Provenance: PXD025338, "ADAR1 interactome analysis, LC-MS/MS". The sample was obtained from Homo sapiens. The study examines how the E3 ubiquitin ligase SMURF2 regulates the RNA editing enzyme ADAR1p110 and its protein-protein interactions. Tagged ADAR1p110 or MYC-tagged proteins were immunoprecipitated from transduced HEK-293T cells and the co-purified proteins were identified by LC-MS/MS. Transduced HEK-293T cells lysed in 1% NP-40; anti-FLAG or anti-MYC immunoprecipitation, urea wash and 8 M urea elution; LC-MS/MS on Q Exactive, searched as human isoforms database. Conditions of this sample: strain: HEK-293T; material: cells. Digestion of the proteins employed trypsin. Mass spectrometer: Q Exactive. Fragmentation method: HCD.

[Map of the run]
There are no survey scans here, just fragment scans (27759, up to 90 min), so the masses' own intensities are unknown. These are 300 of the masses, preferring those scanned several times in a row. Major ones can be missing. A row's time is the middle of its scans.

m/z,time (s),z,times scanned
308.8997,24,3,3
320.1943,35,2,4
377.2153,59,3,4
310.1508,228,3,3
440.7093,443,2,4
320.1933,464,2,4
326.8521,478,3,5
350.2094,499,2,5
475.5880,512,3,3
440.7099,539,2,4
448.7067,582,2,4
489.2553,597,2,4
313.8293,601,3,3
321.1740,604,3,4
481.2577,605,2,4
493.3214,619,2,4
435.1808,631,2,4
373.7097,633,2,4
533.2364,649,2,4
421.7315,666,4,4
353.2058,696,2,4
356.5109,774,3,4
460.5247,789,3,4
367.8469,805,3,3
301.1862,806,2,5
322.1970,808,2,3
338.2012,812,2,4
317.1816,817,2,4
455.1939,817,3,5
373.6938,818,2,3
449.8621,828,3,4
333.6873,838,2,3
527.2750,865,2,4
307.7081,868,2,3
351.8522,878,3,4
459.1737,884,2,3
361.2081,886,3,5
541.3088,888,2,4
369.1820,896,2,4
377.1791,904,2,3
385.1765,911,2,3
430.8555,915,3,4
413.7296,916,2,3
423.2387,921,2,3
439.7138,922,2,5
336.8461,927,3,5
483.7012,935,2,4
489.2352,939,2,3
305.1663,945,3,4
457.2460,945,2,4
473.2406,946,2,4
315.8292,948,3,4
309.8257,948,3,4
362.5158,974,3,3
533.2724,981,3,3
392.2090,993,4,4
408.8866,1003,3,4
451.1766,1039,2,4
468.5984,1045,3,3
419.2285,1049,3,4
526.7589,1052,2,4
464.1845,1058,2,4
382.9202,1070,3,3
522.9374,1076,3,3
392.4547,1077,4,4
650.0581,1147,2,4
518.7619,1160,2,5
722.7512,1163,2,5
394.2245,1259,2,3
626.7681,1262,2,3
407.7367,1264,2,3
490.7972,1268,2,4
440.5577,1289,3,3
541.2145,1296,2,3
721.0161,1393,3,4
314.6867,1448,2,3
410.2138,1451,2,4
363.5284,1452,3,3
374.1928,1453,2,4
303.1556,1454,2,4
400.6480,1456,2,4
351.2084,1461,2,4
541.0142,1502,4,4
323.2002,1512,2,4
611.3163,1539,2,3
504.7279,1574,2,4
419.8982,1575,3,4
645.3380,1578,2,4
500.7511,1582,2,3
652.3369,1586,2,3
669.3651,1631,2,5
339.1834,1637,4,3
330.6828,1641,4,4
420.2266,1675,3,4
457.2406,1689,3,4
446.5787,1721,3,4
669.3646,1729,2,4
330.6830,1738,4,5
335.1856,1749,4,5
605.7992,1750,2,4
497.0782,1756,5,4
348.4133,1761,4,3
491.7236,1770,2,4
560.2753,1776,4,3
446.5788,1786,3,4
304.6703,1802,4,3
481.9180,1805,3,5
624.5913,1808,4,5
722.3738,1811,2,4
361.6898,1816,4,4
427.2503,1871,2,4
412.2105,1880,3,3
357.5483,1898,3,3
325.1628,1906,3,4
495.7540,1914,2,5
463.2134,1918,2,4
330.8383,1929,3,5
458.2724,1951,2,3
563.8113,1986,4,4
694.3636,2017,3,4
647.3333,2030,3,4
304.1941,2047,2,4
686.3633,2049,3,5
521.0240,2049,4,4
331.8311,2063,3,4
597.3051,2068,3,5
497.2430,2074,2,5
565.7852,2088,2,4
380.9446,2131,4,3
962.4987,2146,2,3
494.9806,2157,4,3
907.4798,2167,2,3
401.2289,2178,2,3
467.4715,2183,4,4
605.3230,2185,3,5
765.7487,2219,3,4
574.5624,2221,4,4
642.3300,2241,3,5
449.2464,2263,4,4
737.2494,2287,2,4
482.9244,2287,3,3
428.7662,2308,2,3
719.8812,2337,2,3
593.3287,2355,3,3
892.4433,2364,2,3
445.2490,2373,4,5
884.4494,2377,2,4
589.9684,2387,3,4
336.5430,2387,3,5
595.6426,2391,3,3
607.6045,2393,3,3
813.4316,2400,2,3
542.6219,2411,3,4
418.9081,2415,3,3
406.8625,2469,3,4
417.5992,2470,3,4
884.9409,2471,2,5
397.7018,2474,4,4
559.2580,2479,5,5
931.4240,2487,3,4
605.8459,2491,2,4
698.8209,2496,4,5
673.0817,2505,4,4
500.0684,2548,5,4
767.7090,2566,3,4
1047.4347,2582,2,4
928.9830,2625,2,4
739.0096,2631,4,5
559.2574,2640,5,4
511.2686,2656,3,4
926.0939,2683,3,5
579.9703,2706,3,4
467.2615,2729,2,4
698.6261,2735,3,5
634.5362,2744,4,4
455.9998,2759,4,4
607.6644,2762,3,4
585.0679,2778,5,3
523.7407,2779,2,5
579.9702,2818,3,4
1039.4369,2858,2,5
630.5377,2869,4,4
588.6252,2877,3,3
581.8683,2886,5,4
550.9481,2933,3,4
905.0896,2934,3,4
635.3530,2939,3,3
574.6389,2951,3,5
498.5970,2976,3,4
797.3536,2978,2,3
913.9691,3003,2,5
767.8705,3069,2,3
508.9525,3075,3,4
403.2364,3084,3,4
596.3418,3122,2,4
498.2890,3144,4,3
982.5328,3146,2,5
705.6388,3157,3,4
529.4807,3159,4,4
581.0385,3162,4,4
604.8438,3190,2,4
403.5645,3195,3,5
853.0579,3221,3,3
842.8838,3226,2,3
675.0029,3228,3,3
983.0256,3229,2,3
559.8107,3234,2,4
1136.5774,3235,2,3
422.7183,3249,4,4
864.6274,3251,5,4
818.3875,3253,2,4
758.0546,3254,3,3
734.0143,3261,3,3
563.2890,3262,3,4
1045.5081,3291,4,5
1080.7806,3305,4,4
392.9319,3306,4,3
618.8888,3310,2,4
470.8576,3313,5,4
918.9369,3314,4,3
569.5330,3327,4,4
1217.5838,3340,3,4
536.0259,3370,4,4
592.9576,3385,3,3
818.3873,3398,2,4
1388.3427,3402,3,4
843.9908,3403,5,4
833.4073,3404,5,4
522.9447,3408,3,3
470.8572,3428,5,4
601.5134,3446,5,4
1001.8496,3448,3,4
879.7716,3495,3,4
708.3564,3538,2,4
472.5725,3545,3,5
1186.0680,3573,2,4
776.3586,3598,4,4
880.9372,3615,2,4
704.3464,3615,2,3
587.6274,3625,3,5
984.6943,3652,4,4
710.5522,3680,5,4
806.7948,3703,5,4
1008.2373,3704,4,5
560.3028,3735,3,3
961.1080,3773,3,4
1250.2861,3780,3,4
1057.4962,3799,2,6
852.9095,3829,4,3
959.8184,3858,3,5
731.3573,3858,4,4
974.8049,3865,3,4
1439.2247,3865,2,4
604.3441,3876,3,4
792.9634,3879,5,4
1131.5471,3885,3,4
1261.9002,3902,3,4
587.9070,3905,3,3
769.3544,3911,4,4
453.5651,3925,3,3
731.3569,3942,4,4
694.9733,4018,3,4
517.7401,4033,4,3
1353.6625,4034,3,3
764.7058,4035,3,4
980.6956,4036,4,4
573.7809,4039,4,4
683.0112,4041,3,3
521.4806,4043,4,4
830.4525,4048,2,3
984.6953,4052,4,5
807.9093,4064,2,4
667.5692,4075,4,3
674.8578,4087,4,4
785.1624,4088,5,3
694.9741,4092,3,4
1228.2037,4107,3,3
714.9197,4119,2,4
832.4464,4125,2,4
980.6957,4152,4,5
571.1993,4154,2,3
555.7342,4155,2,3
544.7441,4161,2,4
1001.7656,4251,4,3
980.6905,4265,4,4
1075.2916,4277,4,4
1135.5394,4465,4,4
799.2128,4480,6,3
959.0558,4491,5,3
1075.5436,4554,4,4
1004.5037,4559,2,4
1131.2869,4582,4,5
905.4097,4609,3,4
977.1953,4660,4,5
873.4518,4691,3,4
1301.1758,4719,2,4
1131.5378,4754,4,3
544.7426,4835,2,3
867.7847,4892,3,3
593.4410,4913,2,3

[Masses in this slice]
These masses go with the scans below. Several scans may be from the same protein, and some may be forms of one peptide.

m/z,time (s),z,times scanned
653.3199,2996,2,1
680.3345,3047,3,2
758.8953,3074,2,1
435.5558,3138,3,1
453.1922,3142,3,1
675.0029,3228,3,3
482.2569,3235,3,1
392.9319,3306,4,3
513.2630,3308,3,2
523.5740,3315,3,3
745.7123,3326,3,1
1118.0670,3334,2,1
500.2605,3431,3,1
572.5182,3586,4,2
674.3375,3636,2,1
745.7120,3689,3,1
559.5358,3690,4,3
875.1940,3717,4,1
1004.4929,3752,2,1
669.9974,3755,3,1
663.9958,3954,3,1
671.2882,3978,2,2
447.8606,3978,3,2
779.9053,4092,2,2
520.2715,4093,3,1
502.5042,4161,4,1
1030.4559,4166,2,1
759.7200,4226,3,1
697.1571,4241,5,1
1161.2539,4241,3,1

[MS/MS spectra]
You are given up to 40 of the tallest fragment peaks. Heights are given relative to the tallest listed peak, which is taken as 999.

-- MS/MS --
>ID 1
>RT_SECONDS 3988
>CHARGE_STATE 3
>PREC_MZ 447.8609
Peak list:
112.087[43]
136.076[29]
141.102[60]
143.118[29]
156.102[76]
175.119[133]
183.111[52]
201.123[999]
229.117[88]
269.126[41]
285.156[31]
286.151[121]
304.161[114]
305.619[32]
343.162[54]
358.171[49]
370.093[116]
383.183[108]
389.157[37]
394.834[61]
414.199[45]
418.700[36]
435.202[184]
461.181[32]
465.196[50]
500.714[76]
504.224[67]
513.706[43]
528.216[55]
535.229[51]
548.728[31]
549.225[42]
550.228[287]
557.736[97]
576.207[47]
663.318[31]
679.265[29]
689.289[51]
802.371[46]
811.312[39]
Proposed peptides: unknown

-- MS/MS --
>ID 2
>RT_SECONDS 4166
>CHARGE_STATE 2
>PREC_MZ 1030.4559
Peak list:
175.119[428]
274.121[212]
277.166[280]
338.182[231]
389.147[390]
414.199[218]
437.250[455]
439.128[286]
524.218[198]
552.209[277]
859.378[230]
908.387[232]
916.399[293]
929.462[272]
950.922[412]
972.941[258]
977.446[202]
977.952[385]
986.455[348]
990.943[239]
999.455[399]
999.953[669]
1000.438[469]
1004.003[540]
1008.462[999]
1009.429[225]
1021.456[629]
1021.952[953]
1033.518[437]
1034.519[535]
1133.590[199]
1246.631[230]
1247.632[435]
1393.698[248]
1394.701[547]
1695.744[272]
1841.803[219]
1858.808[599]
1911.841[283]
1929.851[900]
Proposed peptides:
1. DINAVLIDMERQGDVYR with an iron(III) ion in place of three protons (+52.911 Da); the site is not settled [0.40]
Labelled peaks: [(175.119, "y1"), (338.182, "y2"), (414.199, "b4"), (437.250, "y3"), (859.378, "y14²⁺"), (916.399, "y15²⁺"), (972.941, "y16²⁺"), (1021.456, "prec-H2O²⁺"), (1021.952, "prec-NH3²⁺")]

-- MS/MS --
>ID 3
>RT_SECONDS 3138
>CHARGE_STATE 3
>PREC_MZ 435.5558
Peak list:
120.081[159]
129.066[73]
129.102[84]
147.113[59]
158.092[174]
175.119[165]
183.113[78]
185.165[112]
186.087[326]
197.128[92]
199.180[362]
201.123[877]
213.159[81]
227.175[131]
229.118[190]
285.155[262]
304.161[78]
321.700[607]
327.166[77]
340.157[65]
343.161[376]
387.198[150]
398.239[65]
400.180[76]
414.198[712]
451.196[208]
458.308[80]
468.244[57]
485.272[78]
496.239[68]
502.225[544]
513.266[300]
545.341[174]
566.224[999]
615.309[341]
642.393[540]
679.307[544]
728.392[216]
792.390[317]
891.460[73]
Proposed peptides:
1. DINAVLIDM[+15.9949]ER [0.99]
Labelled peaks: [(158.092, "y1-NH3"), (175.119, "y1"), (185.165, "int. VL-CO"), (186.087, "int. NA"), (199.180, "int. LI-CO"), (201.123, "a2"), (213.159, "int. VL"), (227.175, "int. LI"), (229.118, "b2"), (285.155, "int. NAV"), (304.161, "y2"), (340.157, "y5²⁺"), (343.161, "b3"), (387.198, "y3-CH4SO"), (398.239, "int. INAV"), (414.198, "b4"), (451.196, "y3"), (485.272, "a5"), (496.239, "b5-NH3"), (502.225, "y4-CH4SO"), (513.266, "b5"), (566.224, "y4"), (615.309, "y5-CH4SO"), (679.307, "y5"), (728.392, "y6-CH4SO"), (792.390, "y6"), (891.460, "y7")]

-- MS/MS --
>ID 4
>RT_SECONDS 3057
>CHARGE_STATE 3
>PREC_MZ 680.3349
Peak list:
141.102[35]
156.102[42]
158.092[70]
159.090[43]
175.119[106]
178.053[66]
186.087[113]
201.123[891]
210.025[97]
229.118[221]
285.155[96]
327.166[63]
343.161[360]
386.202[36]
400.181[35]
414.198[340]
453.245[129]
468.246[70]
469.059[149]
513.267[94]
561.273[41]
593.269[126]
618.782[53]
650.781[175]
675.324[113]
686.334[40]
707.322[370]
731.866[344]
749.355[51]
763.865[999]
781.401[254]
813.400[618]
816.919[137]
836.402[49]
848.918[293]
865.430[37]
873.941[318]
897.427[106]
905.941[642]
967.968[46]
Against scan 3, this peptide measures about 734.34 Da heavier. The peaks in common include that scan's b2, b3, b4, b5 and y1. Moved by the same mass, divided by the ion's charge: scan 3's y5²⁺ to 707.322 (y11²⁺ here).
Proposed peptides:
1. DINAVLIDM[+31.9898]ERQGDVYR [0.80]
Labelled peaks: [(158.092, "y1-NH3"), (175.119, "y1"), (186.087, "int. NA"), (201.123, "a2"), (229.118, "b2"), (285.155, "int. NAV"), (343.161, "b3"), (386.202, "a4"), (400.181, "int. QGDV"), (414.198, "b4"), (513.267, "b5"), (593.269, "y9²⁺"), (650.781, "y10²⁺"), (707.322, "y11²⁺"), (763.865, "y12²⁺"), (813.400, "y13²⁺"), (848.918, "y14²⁺"), (897.427, "y15-NH3²⁺"), (905.941, "y15²⁺")]

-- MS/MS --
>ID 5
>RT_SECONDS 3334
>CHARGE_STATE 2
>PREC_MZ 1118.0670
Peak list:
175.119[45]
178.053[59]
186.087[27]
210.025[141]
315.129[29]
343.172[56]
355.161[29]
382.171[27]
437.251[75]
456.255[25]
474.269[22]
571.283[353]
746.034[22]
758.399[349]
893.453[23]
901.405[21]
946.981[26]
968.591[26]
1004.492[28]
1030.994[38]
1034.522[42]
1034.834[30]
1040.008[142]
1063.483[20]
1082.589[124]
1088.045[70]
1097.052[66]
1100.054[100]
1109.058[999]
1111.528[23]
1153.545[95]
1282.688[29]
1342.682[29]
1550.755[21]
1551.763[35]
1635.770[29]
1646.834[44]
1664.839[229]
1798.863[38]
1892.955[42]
Proposed peptides:
1. ARDIN[+0.9840]AVLIDMERQGDVYR [0.90]
Labelled peaks: [(175.119, "y1"), (186.087, "int. QG"), (343.172, "b3"), (437.251, "y3"), (456.255, "b4"), (571.283, "b5"), (893.453, "y7"), (946.981, "y16²⁺"), (1004.492, "y17²⁺"), (1030.994, "b18²⁺"), (1082.589, "b10"), (1109.058, "prec-H2O²⁺"), (1153.545, "y9"), (1342.682, "b12"), (1646.834, "y14-H2O"), (1664.839, "y14"), (1798.863, "b16"), (1892.955, "y16")]

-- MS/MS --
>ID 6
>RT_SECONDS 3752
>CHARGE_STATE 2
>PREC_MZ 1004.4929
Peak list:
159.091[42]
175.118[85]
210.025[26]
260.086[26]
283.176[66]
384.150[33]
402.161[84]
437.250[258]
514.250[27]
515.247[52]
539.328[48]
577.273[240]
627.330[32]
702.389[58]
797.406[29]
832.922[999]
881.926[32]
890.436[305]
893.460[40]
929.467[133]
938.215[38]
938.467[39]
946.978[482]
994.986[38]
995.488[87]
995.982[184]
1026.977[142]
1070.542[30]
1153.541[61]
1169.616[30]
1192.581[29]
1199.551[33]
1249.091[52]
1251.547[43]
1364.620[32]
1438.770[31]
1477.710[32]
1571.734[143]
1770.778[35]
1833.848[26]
Compared with scan 5, the neutral mass is about 227.15 Da lighter. Shared peaks include that scan's y1, y3, y7, y9 and y16²⁺. Shifted by that mass: that scan's b16 to 1571.734 (b14 here).
Proposed peptides:
1. DIN[+0.9840]AVLIDMERQGDVYR [0.99]
Labelled peaks: [(175.118, "y1"), (437.250, "y3"), (514.250, "b5"), (577.273, "y9²⁺"), (627.330, "b6"), (797.406, "y13²⁺"), (832.922, "y14²⁺"), (881.926, "y15-NH3²⁺"), (890.436, "y15²⁺"), (893.460, "y7"), (938.467, "y16-NH3²⁺"), (946.978, "y16²⁺"), (995.488, "prec-H2O²⁺"), (995.982, "prec-NH3²⁺"), (1153.541, "y9"), (1251.547, "y10-NH3"), (1364.620, "y11-NH3"), (1477.710, "y12-NH3"), (1571.734, "b14")]

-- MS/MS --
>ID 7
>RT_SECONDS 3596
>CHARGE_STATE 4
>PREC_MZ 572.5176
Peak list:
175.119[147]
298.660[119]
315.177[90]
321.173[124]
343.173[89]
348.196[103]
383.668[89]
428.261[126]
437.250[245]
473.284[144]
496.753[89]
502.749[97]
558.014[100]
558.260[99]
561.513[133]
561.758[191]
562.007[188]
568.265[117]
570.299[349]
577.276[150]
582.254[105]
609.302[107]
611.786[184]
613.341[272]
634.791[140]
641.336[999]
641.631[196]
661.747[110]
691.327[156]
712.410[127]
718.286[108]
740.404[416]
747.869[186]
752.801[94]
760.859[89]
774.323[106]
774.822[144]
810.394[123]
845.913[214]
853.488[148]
Compared with scan 5, this peptide measures about 51.92 Da heavier. The peaks in common include scan 5's b3, y1 and y3.
Proposed peptides:
1. ARDINAVLIDMERQGDVYR with an iron(III) ion in place of three protons (+52.911 Da); the site is not settled [0.90]
Labelled peaks: [(175.119, "y1"), (315.177, "a3"), (321.173, "b6²⁺"), (343.173, "b3"), (437.250, "y3"), (502.749, "y8-H2O²⁺"), (568.265, "prec-NH3⁴⁺"), (570.299, "b5"), (577.276, "y9²⁺"), (609.302, "y5"), (613.341, "a6"), (641.336, "b6"), (712.410, "a7"), (740.404, "b7"), (774.323, "y12²⁺"), (774.822, "y12²⁺ isotope"), (853.488, "b8")]

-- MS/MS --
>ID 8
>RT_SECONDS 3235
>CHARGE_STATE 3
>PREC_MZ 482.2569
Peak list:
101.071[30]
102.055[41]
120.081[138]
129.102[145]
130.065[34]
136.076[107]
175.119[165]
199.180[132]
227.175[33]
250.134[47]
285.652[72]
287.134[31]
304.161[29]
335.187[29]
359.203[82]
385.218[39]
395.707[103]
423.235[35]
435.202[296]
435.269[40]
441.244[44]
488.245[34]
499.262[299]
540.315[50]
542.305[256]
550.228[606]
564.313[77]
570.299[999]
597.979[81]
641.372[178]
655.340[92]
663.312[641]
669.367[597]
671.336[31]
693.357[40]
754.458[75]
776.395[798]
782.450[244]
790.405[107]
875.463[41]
Proposed peptides:
1. RDINAVLIDMER [0.99]
Labelled peaks: [(102.055, "imm. E"), (175.119, "y1"), (199.180, "int. LI-CO"), (227.175, "int. LI"), (250.134, "b4²⁺"), (285.652, "b5²⁺"), (287.134, "y2-NH3"), (304.161, "y2"), (335.187, "b6²⁺"), (385.218, "b3"), (435.202, "y3"), (499.262, "b4"), (542.305, "a5"), (550.228, "y4"), (570.299, "b5"), (641.372, "a6"), (663.312, "y5"), (669.367, "b6"), (754.458, "a7"), (776.395, "y6"), (782.450, "b7"), (875.463, "y7")]

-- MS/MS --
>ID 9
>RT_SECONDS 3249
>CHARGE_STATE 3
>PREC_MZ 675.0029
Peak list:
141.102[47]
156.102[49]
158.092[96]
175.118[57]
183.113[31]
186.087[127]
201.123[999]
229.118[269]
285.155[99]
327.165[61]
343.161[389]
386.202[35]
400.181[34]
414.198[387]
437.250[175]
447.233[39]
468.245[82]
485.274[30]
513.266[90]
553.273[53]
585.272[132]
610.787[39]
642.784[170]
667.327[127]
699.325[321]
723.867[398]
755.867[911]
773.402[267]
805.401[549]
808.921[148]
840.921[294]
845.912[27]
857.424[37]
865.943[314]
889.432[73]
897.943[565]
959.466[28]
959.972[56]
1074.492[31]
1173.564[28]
Compared with scan 3, the neutral mass is about 718.34 Da heavier. The peaks in common include scan 3's b2, b3, b4, b5 and y1. Shifted by that mass, divided by the ion's charge: scan 3's y5²⁺ to 699.325 (y11²⁺ here).
Proposed peptides:
1. DINAVLIDM[+15.9949]ERQGDVYR [0.99]
Labelled peaks: [(158.092, "y1-NH3"), (175.118, "y1"), (186.087, "int. NA"), (201.123, "a2"), (229.118, "b2"), (285.155, "int. NAV"), (343.161, "b3"), (386.202, "a4"), (400.181, "int. QGDV"), (414.198, "b4"), (437.250, "y3"), (447.233, "y7²⁺"), (485.274, "a5"), (513.266, "b5"), (553.273, "y9-CH4SO²⁺"), (585.272, "y9²⁺"), (610.787, "y10-CH4SO²⁺"), (642.784, "y10²⁺"), (667.327, "y11-CH4SO²⁺"), (699.325, "y11²⁺"), (723.867, "y12-CH4SO²⁺"), (755.867, "y12²⁺"), (773.402, "y13-CH4SO²⁺"), (805.401, "y13²⁺"), (808.921, "y14-CH4SO²⁺"), (840.921, "y14²⁺"), (865.943, "y15-CH4SO²⁺"), (889.432, "y15-NH3²⁺"), (897.943, "y15²⁺")]

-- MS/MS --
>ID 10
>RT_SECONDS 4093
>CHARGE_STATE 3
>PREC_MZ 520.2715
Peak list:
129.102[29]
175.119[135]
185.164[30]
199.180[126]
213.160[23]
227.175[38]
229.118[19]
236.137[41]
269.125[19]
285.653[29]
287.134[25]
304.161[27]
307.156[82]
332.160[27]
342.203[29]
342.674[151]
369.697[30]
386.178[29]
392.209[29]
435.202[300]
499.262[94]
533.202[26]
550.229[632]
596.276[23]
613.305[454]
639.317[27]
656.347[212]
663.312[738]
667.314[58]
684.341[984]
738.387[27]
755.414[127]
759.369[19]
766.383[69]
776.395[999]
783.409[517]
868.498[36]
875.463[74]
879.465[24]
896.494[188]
Compared with scan 8, this peptide measures about 114.04 Da heavier. Shared peaks include that scan's y1, y2, y3, y4, y5, y6 and y7. Shifted by that mass, divided by the ion's charge: scan 8's b3 to 499.262 (b4 here), b4 to 613.305 (b5 here), b4²⁺ to 307.156 (b5²⁺ here), b5 to 684.341 (b6 here), b5²⁺ to 342.674 (b6²⁺ here).
Proposed peptides:
1. [+43.0058]-ARDINAVLIDMER [0.85]
Labelled peaks: [(175.119, "y1"), (185.164, "int. VL-CO"), (199.180, "int. LI-CO"), (213.160, "int. VL"), (227.175, "int. LI"), (229.118, "int. DI"), (287.134, "y2-NH3"), (304.161, "y2"), (307.156, "b5²⁺"), (332.160, "y5²⁺"), (342.203, "int. LID"), (342.674, "b6²⁺"), (386.178, "b3"), (392.209, "b7²⁺"), (435.202, "y3"), (499.262, "b4"), (533.202, "y4-NH3"), (550.229, "y4"), (596.276, "b5-NH3"), (613.305, "b5"), (656.347, "a6"), (663.312, "y5"), (667.314, "b6-NH3"), (684.341, "b6"), (755.414, "a7"), (759.369, "y6-NH3"), (766.383, "b7-NH3"), (776.395, "y6"), (783.409, "b7"), (868.498, "a8"), (875.463, "y7"), (879.465, "b8-NH3"), (896.494, "b8")]

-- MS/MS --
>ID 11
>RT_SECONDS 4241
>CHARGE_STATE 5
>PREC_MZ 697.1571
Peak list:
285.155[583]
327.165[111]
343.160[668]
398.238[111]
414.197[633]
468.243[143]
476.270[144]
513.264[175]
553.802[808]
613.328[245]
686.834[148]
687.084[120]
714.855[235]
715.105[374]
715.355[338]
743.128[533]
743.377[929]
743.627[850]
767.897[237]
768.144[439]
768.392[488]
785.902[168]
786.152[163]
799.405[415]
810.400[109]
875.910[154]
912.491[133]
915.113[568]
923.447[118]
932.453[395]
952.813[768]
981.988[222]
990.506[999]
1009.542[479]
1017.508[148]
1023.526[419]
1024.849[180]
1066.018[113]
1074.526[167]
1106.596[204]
Relative to scan 9, this peptide measures about 1458.76 Da heavier. The peaks in common include scan 9's b3, b4 and b5.
Proposed peptides:
1. DINAVLIDMERQGDVYRQGTTPPIWHLTDK [0.90]
Labelled peaks: [(285.155, "int. NAV"), (343.160, "b3"), (398.238, "int. INAV"), (414.197, "b4"), (476.270, "y4"), (513.264, "b5"), (553.802, "y9²⁺"), (613.328, "y5"), (799.405, "y6"), (912.491, "y7"), (915.113, "y23³⁺"), (952.813, "y24³⁺"), (990.506, "y25³⁺"), (1009.542, "y8"), (1023.526, "y26³⁺"), (1106.596, "y9")]

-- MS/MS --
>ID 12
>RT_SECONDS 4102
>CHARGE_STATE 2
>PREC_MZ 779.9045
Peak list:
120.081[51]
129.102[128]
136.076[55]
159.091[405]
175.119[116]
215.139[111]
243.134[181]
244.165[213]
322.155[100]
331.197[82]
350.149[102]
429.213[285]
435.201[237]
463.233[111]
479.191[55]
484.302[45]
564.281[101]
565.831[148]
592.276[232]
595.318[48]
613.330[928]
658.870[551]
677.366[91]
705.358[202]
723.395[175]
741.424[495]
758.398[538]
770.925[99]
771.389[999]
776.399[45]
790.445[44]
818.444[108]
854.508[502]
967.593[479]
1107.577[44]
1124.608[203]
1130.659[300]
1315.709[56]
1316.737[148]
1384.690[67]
Proposed peptides: unidentified

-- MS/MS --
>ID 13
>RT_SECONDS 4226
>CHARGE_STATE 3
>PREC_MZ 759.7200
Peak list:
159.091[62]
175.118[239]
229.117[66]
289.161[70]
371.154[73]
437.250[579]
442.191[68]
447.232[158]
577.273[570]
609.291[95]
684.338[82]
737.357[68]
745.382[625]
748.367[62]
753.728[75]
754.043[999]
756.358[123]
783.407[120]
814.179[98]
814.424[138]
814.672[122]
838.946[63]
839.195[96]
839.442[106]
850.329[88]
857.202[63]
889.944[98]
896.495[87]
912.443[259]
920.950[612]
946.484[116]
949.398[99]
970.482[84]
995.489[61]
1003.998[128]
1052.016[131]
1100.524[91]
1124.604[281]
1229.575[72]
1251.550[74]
Compared with scan 10, this peptide measures about 718.35 Da heavier. The peaks in common include that scan's b6, b7, b8 and y1.
Proposed peptides:
1. [+43.0058]-ARDINAVLIDMERQGDVYR [0.50]
Labelled peaks: [(175.118, "y1"), (229.117, "int. DI"), (437.250, "y3"), (447.232, "y7²⁺"), (577.273, "y9²⁺"), (684.338, "b6"), (737.357, "y6"), (754.043, "prec-NH3³⁺"), (783.407, "b7"), (889.944, "y15²⁺"), (896.495, "b8"), (912.443, "b16-NH3²⁺"), (920.950, "b16²⁺"), (946.484, "y16²⁺"), (970.482, "b17²⁺"), (995.489, "y17-NH3²⁺"), (1003.998, "y17²⁺"), (1052.016, "b18²⁺"), (1124.604, "b10"), (1251.550, "y10-NH3")]

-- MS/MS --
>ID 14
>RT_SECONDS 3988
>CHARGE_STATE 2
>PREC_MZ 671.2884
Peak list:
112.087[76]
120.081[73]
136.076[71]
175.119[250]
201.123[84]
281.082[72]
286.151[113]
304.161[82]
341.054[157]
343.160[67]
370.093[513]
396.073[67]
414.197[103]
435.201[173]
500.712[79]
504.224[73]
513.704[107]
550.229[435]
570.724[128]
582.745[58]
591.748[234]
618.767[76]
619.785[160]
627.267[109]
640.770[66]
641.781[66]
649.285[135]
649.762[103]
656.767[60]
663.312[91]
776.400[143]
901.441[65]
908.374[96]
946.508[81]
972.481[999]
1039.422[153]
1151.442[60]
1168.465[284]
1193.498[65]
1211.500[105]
Against scan 8, the neutral mass is about 103.19 Da lighter. Recurring here: that scan's y1, y2, y3, y4, y5 and y6. Shifted by that mass: that scan's b4 to 396.073 (b3 here).
Proposed peptides:
1. DINAVLIDMER and an iron(III) ion in place of three protons (+52.911 Da), position not fixed by the fragments [0.90]
Labelled peaks: [(112.087, "imm. R-NH3"), (175.119, "y1"), (286.151, "y2-H2O"), (304.161, "y2"), (396.073, "b3"), (435.201, "y3"), (550.229, "y4"), (663.312, "y5"), (776.400, "y6"), (946.508, "y8")]

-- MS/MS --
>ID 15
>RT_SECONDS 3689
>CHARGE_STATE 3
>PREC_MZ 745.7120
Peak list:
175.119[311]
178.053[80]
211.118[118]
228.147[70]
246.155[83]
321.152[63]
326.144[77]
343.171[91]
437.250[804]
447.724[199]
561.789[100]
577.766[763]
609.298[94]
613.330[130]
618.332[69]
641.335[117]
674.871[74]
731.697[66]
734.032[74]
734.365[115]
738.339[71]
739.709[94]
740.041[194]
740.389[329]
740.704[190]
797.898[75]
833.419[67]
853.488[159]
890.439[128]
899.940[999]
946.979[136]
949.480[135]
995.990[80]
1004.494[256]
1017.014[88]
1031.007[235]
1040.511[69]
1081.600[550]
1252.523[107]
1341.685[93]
Same neutral mass as scan 5, at another charge, but 6 min later. A modification may sit on another residue here, which would move the fragments between the two sites. Recurring here: that scan's b3, b18²⁺, y1, y3, y16²⁺ and y17²⁺.
Proposed peptides:
1. ARDINAVLIDMERQ[+0.9840]GDVYR [0.99]
Labelled peaks: [(175.119, "y1"), (211.118, "b2-NH3"), (228.147, "b2"), (321.152, "y2-NH3"), (326.144, "b3-NH3"), (343.171, "b3"), (437.250, "y3"), (447.724, "y7²⁺"), (577.766, "y9²⁺"), (609.298, "y5"), (641.335, "b6"), (738.339, "y6"), (739.709, "prec-H2O³⁺"), (740.041, "prec-NH3³⁺"), (740.389, "b13-H2O²⁺"), (797.898, "y13²⁺"), (833.419, "y14²⁺"), (853.488, "b8"), (890.439, "y15²⁺"), (899.940, "b16²⁺"), (946.979, "y16²⁺"), (949.480, "b17²⁺"), (1004.494, "y17²⁺"), (1031.007, "b18²⁺"), (1081.600, "b10"), (1252.523, "y10-NH3"), (1341.685, "b12")]

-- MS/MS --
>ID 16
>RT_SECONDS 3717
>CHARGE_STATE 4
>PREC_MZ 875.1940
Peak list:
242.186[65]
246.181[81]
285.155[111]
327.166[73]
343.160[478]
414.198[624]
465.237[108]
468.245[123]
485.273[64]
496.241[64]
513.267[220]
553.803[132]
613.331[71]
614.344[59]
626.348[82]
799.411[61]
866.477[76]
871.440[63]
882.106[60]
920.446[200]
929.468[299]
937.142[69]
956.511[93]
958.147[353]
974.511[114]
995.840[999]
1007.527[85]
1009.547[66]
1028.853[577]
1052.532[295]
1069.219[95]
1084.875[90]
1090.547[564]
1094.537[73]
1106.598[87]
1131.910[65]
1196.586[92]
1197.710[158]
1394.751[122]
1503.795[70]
Compared with scan 11, this peptide measures about 16.00 Da heavier. Shared peaks include that scan's b3, b4, b5, y5, y6, y8, y9 and y9²⁺. Moved by the same mass, divided by the ion's charge: that scan's y23³⁺ to 920.446, y24³⁺ to 958.147, y25³⁺ to 995.840, y26³⁺ to 1028.853.
Proposed peptides:
1. DINAVLIDM[+15.9949]ERQGDVYRQGTTPPIWHLTDK [0.90]
Labelled peaks: [(285.155, "int. NAV"), (343.160, "b3"), (414.198, "b4"), (485.273, "a5"), (496.241, "b5-NH3"), (513.267, "b5"), (553.803, "y9²⁺"), (613.331, "y5"), (626.348, "b6"), (799.411, "y6"), (882.106, "y22³⁺"), (920.446, "y23³⁺"), (956.511, "y16²⁺"), (958.147, "y24³⁺"), (995.840, "y25³⁺"), (1009.547, "y8"), (1028.853, "y26³⁺"), (1052.532, "y27³⁺"), (1090.547, "y28³⁺"), (1106.598, "y9"), (1196.586, "b21²⁺")]

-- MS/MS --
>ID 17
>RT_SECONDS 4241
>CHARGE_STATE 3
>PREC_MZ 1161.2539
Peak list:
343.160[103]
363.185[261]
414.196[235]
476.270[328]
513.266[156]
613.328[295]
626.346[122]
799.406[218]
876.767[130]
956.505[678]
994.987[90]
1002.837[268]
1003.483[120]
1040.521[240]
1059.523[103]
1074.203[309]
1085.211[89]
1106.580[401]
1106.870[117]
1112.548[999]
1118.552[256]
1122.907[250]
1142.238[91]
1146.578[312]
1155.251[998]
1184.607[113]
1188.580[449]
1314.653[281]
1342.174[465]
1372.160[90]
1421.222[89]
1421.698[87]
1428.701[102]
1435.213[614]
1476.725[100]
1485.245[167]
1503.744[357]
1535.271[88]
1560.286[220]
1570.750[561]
Same neutral mass as scan 11, at another charge and at about the same time. Shared peaks include scan 11's b3, b4, b5, y4, y5 and y6.
Proposed peptides:
1. DINAVLIDMERQGDVYRQGTTPPIWHLTDK [0.90]
Labelled peaks: [(343.160, "b3"), (363.185, "y3"), (414.196, "b4"), (476.270, "y4"), (513.266, "b5"), (613.328, "y5"), (626.346, "b6"), (799.406, "y6"), (956.505, "y16²⁺"), (994.987, "b17²⁺"), (1085.211, "y28³⁺"), (1122.907, "y29³⁺"), (1155.251, "prec-H2O³⁺"), (1184.607, "y20²⁺"), (1188.580, "b21²⁺"), (1314.653, "y22²⁺"), (1342.174, "b24²⁺"), (1372.160, "y23²⁺"), (1428.701, "y24²⁺"), (1435.213, "b25²⁺"), (1485.245, "y25²⁺"), (1503.744, "b26²⁺"), (1560.286, "b27²⁺"), (1570.750, "b14")]

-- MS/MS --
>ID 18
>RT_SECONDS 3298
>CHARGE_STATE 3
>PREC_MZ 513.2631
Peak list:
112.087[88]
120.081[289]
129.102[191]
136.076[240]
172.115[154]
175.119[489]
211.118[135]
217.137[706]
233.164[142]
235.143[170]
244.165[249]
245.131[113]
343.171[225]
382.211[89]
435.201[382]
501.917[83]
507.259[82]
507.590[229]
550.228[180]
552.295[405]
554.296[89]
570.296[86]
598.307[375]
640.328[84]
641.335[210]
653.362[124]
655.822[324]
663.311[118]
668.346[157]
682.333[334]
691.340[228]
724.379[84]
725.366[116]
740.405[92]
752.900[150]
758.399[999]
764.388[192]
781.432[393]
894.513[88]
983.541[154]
Proposed peptides: not identified

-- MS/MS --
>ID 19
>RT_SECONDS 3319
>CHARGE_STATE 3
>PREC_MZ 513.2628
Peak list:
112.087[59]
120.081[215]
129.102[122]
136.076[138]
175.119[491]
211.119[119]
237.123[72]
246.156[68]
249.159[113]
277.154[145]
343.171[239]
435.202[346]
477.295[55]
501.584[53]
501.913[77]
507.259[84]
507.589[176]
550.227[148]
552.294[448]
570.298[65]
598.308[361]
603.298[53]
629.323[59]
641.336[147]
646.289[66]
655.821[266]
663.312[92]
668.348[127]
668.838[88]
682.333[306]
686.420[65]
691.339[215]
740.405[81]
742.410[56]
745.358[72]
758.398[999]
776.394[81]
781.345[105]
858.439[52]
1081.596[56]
Proposed peptides: none found

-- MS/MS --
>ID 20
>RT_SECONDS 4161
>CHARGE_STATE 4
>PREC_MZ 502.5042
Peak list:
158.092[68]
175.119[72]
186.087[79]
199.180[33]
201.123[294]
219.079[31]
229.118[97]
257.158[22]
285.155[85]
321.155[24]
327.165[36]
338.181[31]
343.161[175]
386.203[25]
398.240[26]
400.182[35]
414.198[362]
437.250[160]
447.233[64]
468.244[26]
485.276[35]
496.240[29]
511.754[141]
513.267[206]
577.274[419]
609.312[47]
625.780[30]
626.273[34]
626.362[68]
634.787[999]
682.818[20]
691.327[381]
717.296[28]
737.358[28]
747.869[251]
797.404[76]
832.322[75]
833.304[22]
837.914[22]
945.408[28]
Compared with scan 6, this peptide measures about 0.98 Da lighter. Recurring here: scan 6's y1, y3, y9²⁺ and y13²⁺. Shifted by that mass: that scan's b5 to 513.267.
Proposed peptides:
1. DINAVLIDMERQGDVYR [0.99]
Labelled peaks: [(158.092, "y1-NH3"), (175.119, "y1"), (186.087, "int. NA"), (201.123, "a2"), (229.118, "b2"), (285.155, "int. NAV"), (321.155, "y2-NH3"), (338.181, "y2"), (343.161, "b3"), (386.203, "a4"), (398.240, "int. INAV"), (400.182, "int. QGDV"), (414.198, "b4"), (437.250, "y3"), (447.233, "y7²⁺"), (496.240, "b5-NH3"), (511.754, "y8²⁺"), (513.267, "b5"), (577.274, "y9²⁺"), (625.780, "y10-H2O²⁺"), (626.273, "y10-NH3²⁺"), (634.787, "y10²⁺"), (682.818, "y11-NH3²⁺"), (691.327, "y11²⁺"), (737.358, "y6"), (747.869, "y12²⁺"), (797.404, "y13²⁺")]

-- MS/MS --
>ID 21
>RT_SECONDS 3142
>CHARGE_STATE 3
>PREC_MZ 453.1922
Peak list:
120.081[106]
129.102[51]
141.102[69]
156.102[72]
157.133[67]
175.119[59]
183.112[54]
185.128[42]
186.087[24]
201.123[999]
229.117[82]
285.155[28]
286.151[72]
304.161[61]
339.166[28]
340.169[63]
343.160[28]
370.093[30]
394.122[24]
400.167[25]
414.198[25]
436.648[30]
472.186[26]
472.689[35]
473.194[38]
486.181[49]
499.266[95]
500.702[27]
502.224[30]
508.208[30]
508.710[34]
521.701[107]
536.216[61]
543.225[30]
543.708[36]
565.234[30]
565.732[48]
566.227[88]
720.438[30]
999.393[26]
Against scan 3, the neutral mass is about 52.91 Da heavier. The peaks in common include that scan's b2, b3, b4, y1 and y2.
Proposed peptides:
1. DINAVLIDM[+15.9949]ER, carrying an iron(III) ion in place of three protons (+52.911 Da) at an undetermined site [0.90]
Labelled peaks: [(175.119, "y1"), (186.087, "int. NA"), (201.123, "a2"), (229.117, "b2"), (285.155, "int. NAV"), (286.151, "y2-H2O"), (304.161, "y2"), (343.160, "b3"), (414.198, "b4"), (472.689, "y7²⁺"), (473.194, "y7²⁺ isotope"), (508.208, "y8²⁺"), (508.710, "y8²⁺ isotope"), (565.234, "y9²⁺")]

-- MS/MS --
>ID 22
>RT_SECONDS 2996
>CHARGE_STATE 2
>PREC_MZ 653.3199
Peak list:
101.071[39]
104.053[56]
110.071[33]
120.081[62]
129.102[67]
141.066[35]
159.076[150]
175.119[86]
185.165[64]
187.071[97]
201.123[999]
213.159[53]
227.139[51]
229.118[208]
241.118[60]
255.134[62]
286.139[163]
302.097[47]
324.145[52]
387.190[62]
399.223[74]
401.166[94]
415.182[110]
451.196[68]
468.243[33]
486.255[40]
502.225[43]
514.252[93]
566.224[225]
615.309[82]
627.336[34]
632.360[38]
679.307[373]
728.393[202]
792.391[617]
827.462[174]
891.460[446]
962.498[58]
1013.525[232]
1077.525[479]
Compared with scan 3, this peptide measures about 0.98 Da heavier. Recurring here: that scan's b2, y1, y3, y4, y5, y6 and y7. Shifted by that mass: that scan's b4 to 415.182, b5 to 514.252.
Proposed peptides:
1. DIN[+0.9840]AVLIDM[+15.9949]ER [0.99]
Labelled peaks: [(104.053, "imm. M"), (159.076, "int. N[+0.9840]A-CO"), (175.119, "y1"), (185.165, "int. VL-CO"), (187.071, "int. N[+0.9840]A"), (201.123, "a2"), (213.159, "int. VL"), (229.118, "b2"), (286.139, "int. N[+0.9840]AV"), (387.190, "a4"), (399.223, "int. IN[+0.9840]AV"), (415.182, "b4"), (451.196, "y3"), (486.255, "a5"), (502.225, "y4-CH4SO"), (514.252, "b5"), (566.224, "y4"), (615.309, "y5-CH4SO"), (627.336, "b6"), (679.307, "y5"), (728.393, "y6-CH4SO"), (792.391, "y6"), (827.462, "y7-CH4SO"), (891.460, "y7"), (962.498, "y8"), (1013.525, "y9-CH4SO"), (1077.525, "y9")]

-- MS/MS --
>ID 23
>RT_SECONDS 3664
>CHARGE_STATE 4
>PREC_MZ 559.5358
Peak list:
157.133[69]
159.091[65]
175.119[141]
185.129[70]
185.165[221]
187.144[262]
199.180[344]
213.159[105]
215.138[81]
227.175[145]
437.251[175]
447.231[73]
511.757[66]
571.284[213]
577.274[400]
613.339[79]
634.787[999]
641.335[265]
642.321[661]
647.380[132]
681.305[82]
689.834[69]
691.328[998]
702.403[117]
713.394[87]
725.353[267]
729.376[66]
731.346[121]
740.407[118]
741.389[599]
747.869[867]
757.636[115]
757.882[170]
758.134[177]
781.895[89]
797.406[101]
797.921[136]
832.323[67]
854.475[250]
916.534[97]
Same neutral mass as scan 5, at another charge, but 5 min later. The peaks in common include that scan's b5, y1 and y3.
Proposed peptides:
1. ARDIN[+0.9840]AVLIDMERQGDVYR [0.95]
Labelled peaks: [(175.119, "y1"), (185.165, "int. VL-CO"), (199.180, "int. LI-CO"), (213.159, "int. VL"), (227.175, "int. LI"), (437.251, "y3"), (447.231, "y7²⁺"), (511.757, "y8²⁺"), (571.284, "b5"), (577.274, "y9²⁺"), (634.787, "y10²⁺"), (642.321, "b6"), (691.328, "y11²⁺"), (713.394, "a7"), (741.389, "b7"), (747.869, "y12²⁺"), (797.406, "y13²⁺"), (854.475, "b8")]

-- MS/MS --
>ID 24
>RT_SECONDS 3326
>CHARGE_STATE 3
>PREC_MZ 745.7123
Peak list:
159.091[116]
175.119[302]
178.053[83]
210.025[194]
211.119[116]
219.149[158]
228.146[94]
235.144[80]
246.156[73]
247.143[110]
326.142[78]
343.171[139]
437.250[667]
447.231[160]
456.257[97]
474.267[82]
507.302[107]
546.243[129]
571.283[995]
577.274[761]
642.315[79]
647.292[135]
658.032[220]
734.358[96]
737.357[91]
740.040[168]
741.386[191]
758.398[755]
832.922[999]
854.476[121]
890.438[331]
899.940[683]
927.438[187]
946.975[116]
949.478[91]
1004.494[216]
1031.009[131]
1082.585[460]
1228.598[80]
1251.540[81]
Same precursor as scan 15, but 6 min earlier. A modification may sit on another residue here, which would move the fragments between the two sites. The peaks in common include that scan's b16²⁺, b17²⁺, b18²⁺, y1, y3, y15²⁺, y16²⁺ and y17²⁺.
Proposed peptides:
1. ARDIN[+0.9840]AVLIDMERQGDVYR [0.99]
Labelled peaks: [(175.119, "y1"), (211.119, "b2-NH3"), (228.146, "b2"), (326.142, "b3-NH3"), (343.171, "b3"), (437.250, "y3"), (447.231, "y7²⁺"), (456.257, "b4"), (571.283, "b5"), (577.274, "y9²⁺"), (642.315, "b6"), (737.357, "y6"), (740.040, "prec-NH3³⁺"), (741.386, "b7"), (832.922, "y14²⁺"), (854.476, "b8"), (890.438, "y15²⁺"), (899.940, "b16²⁺"), (946.975, "y16²⁺"), (949.478, "b17²⁺"), (1004.494, "y17²⁺"), (1031.009, "b18²⁺"), (1082.585, "b10"), (1251.540, "y10-NH3")]

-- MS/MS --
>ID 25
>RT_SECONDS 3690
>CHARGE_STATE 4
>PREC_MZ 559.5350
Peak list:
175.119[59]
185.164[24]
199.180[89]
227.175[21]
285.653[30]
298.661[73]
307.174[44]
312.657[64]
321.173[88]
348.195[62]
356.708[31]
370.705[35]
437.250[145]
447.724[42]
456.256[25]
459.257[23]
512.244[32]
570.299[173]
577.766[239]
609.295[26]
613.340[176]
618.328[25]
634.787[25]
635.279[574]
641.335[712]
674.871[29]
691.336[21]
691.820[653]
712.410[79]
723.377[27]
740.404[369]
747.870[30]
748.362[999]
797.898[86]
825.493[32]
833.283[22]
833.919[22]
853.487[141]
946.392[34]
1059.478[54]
Same neutral mass as scan 15, at another charge and at about the same time. The peaks in common include scan 15's b6, b8, y1, y3, y5, y7²⁺, y9²⁺ and y13²⁺.
Proposed peptides:
1. ARDINAVLIDMERQ[+0.9840]GDVYR [0.98]
Labelled peaks: [(175.119, "y1"), (199.180, "int. LI-CO"), (227.175, "int. LI"), (285.653, "b5²⁺"), (312.657, "b6-NH3²⁺"), (321.173, "b6²⁺"), (370.705, "b7²⁺"), (437.250, "y3"), (447.724, "y7²⁺"), (456.256, "b4"), (512.244, "y8²⁺"), (570.299, "b5"), (577.766, "y9²⁺"), (609.295, "y5"), (613.340, "a6"), (635.279, "y10²⁺"), (641.335, "b6"), (691.820, "y11²⁺"), (712.410, "a7"), (723.377, "b7-NH3"), (740.404, "b7"), (748.362, "y12²⁺"), (797.898, "y13²⁺"), (825.493, "a8"), (833.919, "b15-NH3²⁺"), (853.487, "b8")]

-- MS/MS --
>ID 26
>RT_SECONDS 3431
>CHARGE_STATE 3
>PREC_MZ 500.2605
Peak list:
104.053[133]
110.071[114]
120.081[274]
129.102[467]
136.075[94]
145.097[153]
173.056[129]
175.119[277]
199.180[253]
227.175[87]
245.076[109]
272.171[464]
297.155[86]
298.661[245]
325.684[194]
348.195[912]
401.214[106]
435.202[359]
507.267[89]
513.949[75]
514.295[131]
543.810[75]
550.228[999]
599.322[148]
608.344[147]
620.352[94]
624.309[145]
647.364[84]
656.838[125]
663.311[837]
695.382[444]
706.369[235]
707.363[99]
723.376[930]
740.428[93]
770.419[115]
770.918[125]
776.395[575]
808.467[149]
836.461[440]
Compared with scan 8, the neutral mass is about 54.01 Da heavier. Shared peaks include scan 8's y1, y3, y4, y5 and y6. Moved by the same mass: that scan's b5 to 624.309 (b6 here), b6 to 723.376 (b7 here), b7 to 836.461 (b8 here).
Proposed peptides:
1. ARDIN[-17.0265]AVLIDMER [0.65]
Labelled peaks: [(104.053, "imm. M"), (175.119, "y1"), (199.180, "int. LI-CO"), (227.175, "int. LI"), (435.202, "y3"), (550.228, "y4"), (624.309, "b6"), (663.311, "y5"), (695.382, "a7"), (723.376, "b7"), (776.395, "y6"), (808.467, "a8"), (836.461, "b8")]

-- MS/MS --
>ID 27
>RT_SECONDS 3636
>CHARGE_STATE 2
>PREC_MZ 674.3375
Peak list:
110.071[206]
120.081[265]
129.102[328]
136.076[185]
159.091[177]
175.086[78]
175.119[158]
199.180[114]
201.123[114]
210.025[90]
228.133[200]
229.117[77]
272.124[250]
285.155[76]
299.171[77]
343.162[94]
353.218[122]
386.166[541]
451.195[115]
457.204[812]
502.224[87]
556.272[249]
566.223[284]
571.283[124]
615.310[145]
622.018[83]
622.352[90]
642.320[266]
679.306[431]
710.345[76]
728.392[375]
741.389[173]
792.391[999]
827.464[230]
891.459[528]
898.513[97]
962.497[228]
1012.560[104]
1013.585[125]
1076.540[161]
Against scan 3, this peptide measures about 43.01 Da heavier. Recurring here: that scan's y1, y3, y4, y5, y6 and y7. Shifted by that mass: that scan's b3 to 386.166, b4 to 457.204, b5 to 556.272.
Proposed peptides:
1. [+43.0058]-DINAVLIDM[+15.9949]ER [0.90]
Labelled peaks: [(175.119, "y1"), (201.123, "int. ID-CO"), (228.133, "int. IN"), (229.117, "int. ID"), (272.124, "b2"), (285.155, "int. NAV"), (299.171, "int. INA"), (386.166, "b3"), (451.195, "y3"), (457.204, "b4"), (502.224, "y4-CH4SO"), (556.272, "b5"), (566.223, "y4"), (615.310, "y5-CH4SO"), (679.306, "y5"), (728.392, "y6-CH4SO"), (792.391, "y6"), (827.464, "y7-CH4SO"), (891.459, "y7"), (962.497, "y8"), (1076.540, "y9")]

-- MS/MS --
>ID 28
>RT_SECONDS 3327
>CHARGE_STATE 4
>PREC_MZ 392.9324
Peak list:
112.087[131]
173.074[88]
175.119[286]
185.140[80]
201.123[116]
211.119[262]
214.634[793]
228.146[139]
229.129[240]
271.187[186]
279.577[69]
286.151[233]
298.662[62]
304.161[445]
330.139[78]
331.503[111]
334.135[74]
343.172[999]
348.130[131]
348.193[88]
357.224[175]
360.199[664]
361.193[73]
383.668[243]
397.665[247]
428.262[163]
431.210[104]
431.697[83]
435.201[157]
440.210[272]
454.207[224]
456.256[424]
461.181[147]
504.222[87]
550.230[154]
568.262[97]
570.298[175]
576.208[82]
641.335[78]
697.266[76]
Relative to scan 14, this peptide measures about 227.14 Da heavier. The peaks in common include that scan's y1, y2 and y3.
Proposed peptides:
1. ARDINAVLIDMER, carrying an iron(III) ion in place of three protons (+52.911 Da) at an undetermined site [0.90]
Labelled peaks: [(112.087, "imm. R-NH3"), (175.119, "y1"), (211.119, "b2-NH3"), (228.146, "b2"), (286.151, "y2-H2O"), (304.161, "y2"), (343.172, "b3"), (428.262, "a4"), (435.201, "y3"), (456.256, "b4"), (570.298, "b5"), (641.335, "b6")]

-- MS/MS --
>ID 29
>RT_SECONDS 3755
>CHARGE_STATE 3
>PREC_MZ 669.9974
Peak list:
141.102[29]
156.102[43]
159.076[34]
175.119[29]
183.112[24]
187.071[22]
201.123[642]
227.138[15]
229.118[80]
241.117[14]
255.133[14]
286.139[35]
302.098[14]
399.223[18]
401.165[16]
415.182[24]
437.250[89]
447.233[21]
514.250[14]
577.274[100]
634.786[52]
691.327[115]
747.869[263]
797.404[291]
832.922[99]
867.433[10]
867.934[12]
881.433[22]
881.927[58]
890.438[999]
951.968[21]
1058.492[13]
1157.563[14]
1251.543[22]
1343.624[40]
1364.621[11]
Same neutral mass as scan 6, in a different charge state and at about the same time. The peaks in common include scan 6's b5, y1, y3, y9²⁺, y13²⁺, y14²⁺ and y15²⁺.
Proposed peptides:
1. DIN[+0.9840]AVLIDMERQGDVYR [0.99]
Labelled peaks: [(159.076, "int. N[+0.9840]A-CO"), (175.119, "y1"), (187.071, "int. N[+0.9840]A"), (201.123, "a2"), (229.118, "b2"), (286.139, "int. N[+0.9840]AV"), (399.223, "int. IN[+0.9840]AV"), (415.182, "b4"), (437.250, "y3"), (447.233, "y7²⁺"), (514.250, "b5"), (577.274, "y9²⁺"), (634.786, "y10²⁺"), (691.327, "y11²⁺"), (747.869, "y12²⁺"), (797.404, "y13²⁺"), (832.922, "y14²⁺"), (881.433, "y15-H2O²⁺"), (881.927, "y15-NH3²⁺"), (890.438, "y15²⁺"), (1251.543, "y10-NH3"), (1364.621, "y11-NH3")]

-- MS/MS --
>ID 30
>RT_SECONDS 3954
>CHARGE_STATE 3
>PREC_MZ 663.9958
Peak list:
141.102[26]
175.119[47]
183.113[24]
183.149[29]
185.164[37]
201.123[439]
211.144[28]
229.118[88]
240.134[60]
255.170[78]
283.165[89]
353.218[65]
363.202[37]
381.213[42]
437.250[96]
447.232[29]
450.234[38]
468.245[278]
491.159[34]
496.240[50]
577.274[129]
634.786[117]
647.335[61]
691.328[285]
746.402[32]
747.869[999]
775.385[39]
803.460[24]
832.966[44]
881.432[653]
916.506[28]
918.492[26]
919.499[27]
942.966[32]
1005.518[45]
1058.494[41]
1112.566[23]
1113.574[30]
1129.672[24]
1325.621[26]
Compared with scan 20, this peptide measures about 17.02 Da lighter. Recurring here: scan 20's b2, y1, y3, y7²⁺, y9²⁺, y10²⁺, y11²⁺ and y12²⁺. Shifted by that mass: that scan's b5 to 496.240.
Proposed peptides:
1. DIN[-17.0265]AVLIDMERQGDVYR [0.70]
Labelled peaks: [(175.119, "y1"), (201.123, "a2"), (229.118, "b2"), (381.213, "int. IN[-17.0265]AV"), (437.250, "y3"), (447.232, "y7²⁺"), (468.245, "a5"), (496.240, "b5"), (577.274, "y9²⁺"), (634.786, "y10²⁺"), (691.328, "y11²⁺"), (747.869, "y12²⁺"), (881.432, "y15²⁺")]

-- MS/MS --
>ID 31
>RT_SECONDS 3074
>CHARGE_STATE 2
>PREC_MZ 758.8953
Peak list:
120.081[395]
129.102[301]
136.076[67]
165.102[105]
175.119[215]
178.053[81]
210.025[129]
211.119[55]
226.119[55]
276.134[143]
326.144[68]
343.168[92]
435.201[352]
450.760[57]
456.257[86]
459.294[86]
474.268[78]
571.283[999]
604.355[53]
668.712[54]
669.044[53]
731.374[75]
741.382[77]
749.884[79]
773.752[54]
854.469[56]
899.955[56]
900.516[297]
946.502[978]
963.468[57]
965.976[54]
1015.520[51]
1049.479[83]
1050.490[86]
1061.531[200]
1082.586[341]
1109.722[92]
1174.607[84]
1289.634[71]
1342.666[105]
Relative to scan 23, this peptide measures about 718.34 Da lighter. Shared peaks include that scan's b5, b7, b8 and y1.
Proposed peptides:
1. ARDIN[+0.9840]AVLIDMER [0.99]
Labelled peaks: [(175.119, "y1"), (211.119, "b2-NH3"), (326.144, "b3-NH3"), (343.168, "b3"), (435.201, "y3"), (456.257, "b4"), (571.283, "b5"), (741.382, "b7"), (749.884, "prec-H2O²⁺"), (854.469, "b8"), (946.502, "y8"), (1061.531, "y9"), (1082.586, "b10"), (1174.607, "y10"), (1289.634, "y11"), (1342.666, "b12")]

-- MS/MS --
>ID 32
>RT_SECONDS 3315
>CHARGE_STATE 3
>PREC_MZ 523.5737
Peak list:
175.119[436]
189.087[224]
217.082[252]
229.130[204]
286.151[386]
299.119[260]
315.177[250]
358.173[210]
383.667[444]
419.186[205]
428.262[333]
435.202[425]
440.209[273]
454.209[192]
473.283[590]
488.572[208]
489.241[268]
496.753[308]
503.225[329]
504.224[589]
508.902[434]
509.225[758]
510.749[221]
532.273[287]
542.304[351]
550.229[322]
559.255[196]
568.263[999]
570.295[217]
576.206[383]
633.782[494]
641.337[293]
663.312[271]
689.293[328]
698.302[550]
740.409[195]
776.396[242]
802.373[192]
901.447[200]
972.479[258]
Proposed peptides: no reliable match

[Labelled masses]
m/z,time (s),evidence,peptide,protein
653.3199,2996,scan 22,DIN[+0.9840]AVLIDM[+15.9949]ER,ADAR
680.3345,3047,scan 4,DINAVLIDM[+31.9898]ERQGDVYR (uncertain),"ADAR, if the peptide is right"
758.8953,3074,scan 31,ARDIN[+0.9840]AVLIDMER,ADAR
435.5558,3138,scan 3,DINAVLIDM[+15.9949]ER,ADAR
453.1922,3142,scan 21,"DINAVLIDM[+15.9949]ER, carrying an iron(III) ion in place of three protons (+52.911 Da) at an undetermined site",ADAR
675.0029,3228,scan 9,DINAVLIDM[+15.9949]ERQGDVYR,ADAR
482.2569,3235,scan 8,RDINAVLIDMER,ADAR
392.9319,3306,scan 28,ARDINAVLIDMER with an iron(III) ion in place of three protons (+52.911 Da); the site is not settled,ADAR
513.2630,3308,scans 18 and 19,unlabelled,-
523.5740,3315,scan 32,unlabelled,-
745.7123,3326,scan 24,ARDIN[+0.9840]AVLIDMERQGDVYR,ADAR
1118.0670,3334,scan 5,ARDIN[+0.9840]AVLIDMERQGDVYR,ADAR
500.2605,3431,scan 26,ARDIN[-17.0265]AVLIDMER (uncertain),"ADAR, if the peptide is right"
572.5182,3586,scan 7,ARDINAVLIDMERQGDVYR with an iron(III) ion in place of three protons (+52.911 Da) (unlocalised),ADAR
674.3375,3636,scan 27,[+43.0058]-DINAVLIDM[+15.9949]ER,ADAR
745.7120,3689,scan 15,ARDINAVLIDMERQ[+0.9840]GDVYR,ADAR
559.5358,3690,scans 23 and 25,ARDINAVLIDMERQ[+0.9840]GDVYR,ADAR
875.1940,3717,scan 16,DINAVLIDM[+15.9949]ERQGDVYRQGTTPPIWHLTDK,ADAR
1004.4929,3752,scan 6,DIN[+0.9840]AVLIDMERQGDVYR,ADAR
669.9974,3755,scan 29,DIN[+0.9840]AVLIDMERQGDVYR,ADAR
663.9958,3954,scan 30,DIN[-17.0265]AVLIDMERQGDVYR (uncertain),"ADAR, if the peptide is right"
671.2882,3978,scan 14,DINAVLIDMER with an iron(III) ion in place of three protons (+52.911 Da) (unlocalised),ADAR
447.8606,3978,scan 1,unlabelled,-
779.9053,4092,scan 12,unlabelled,-
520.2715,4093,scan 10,[+43.0058]-ARDINAVLIDMER,ADAR
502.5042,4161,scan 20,DINAVLIDMERQGDVYR,ADAR
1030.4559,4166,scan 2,"DINAVLIDMERQGDVYR and an iron(III) ion in place of three protons (+52.911 Da), position not fixed by the fragments (only a guess)","ADAR, if the peptide is right"
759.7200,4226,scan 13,[+43.0058]-ARDINAVLIDMERQGDVYR (uncertain),"ADAR, if the peptide is right"
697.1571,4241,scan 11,DINAVLIDMERQGDVYRQGTTPPIWHLTDK,ADAR
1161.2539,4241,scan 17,DINAVLIDMERQGDVYRQGTTPPIWHLTDK,ADAR

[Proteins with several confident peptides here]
- Scans 3, 5, 6, 7, 8, 9, 10, 11, 14, 15, 16, 17, 20, 21, 22, 23, 24, 25, 27, 28, 29 and 31: 6 peptides of Double-stranded RNA-specific adenosine deaminase (ADAR, P55265). These scans cover residues 327-358 of its 1226 residues. Scans 2, 4, 13, 26 and 30 may belong here too.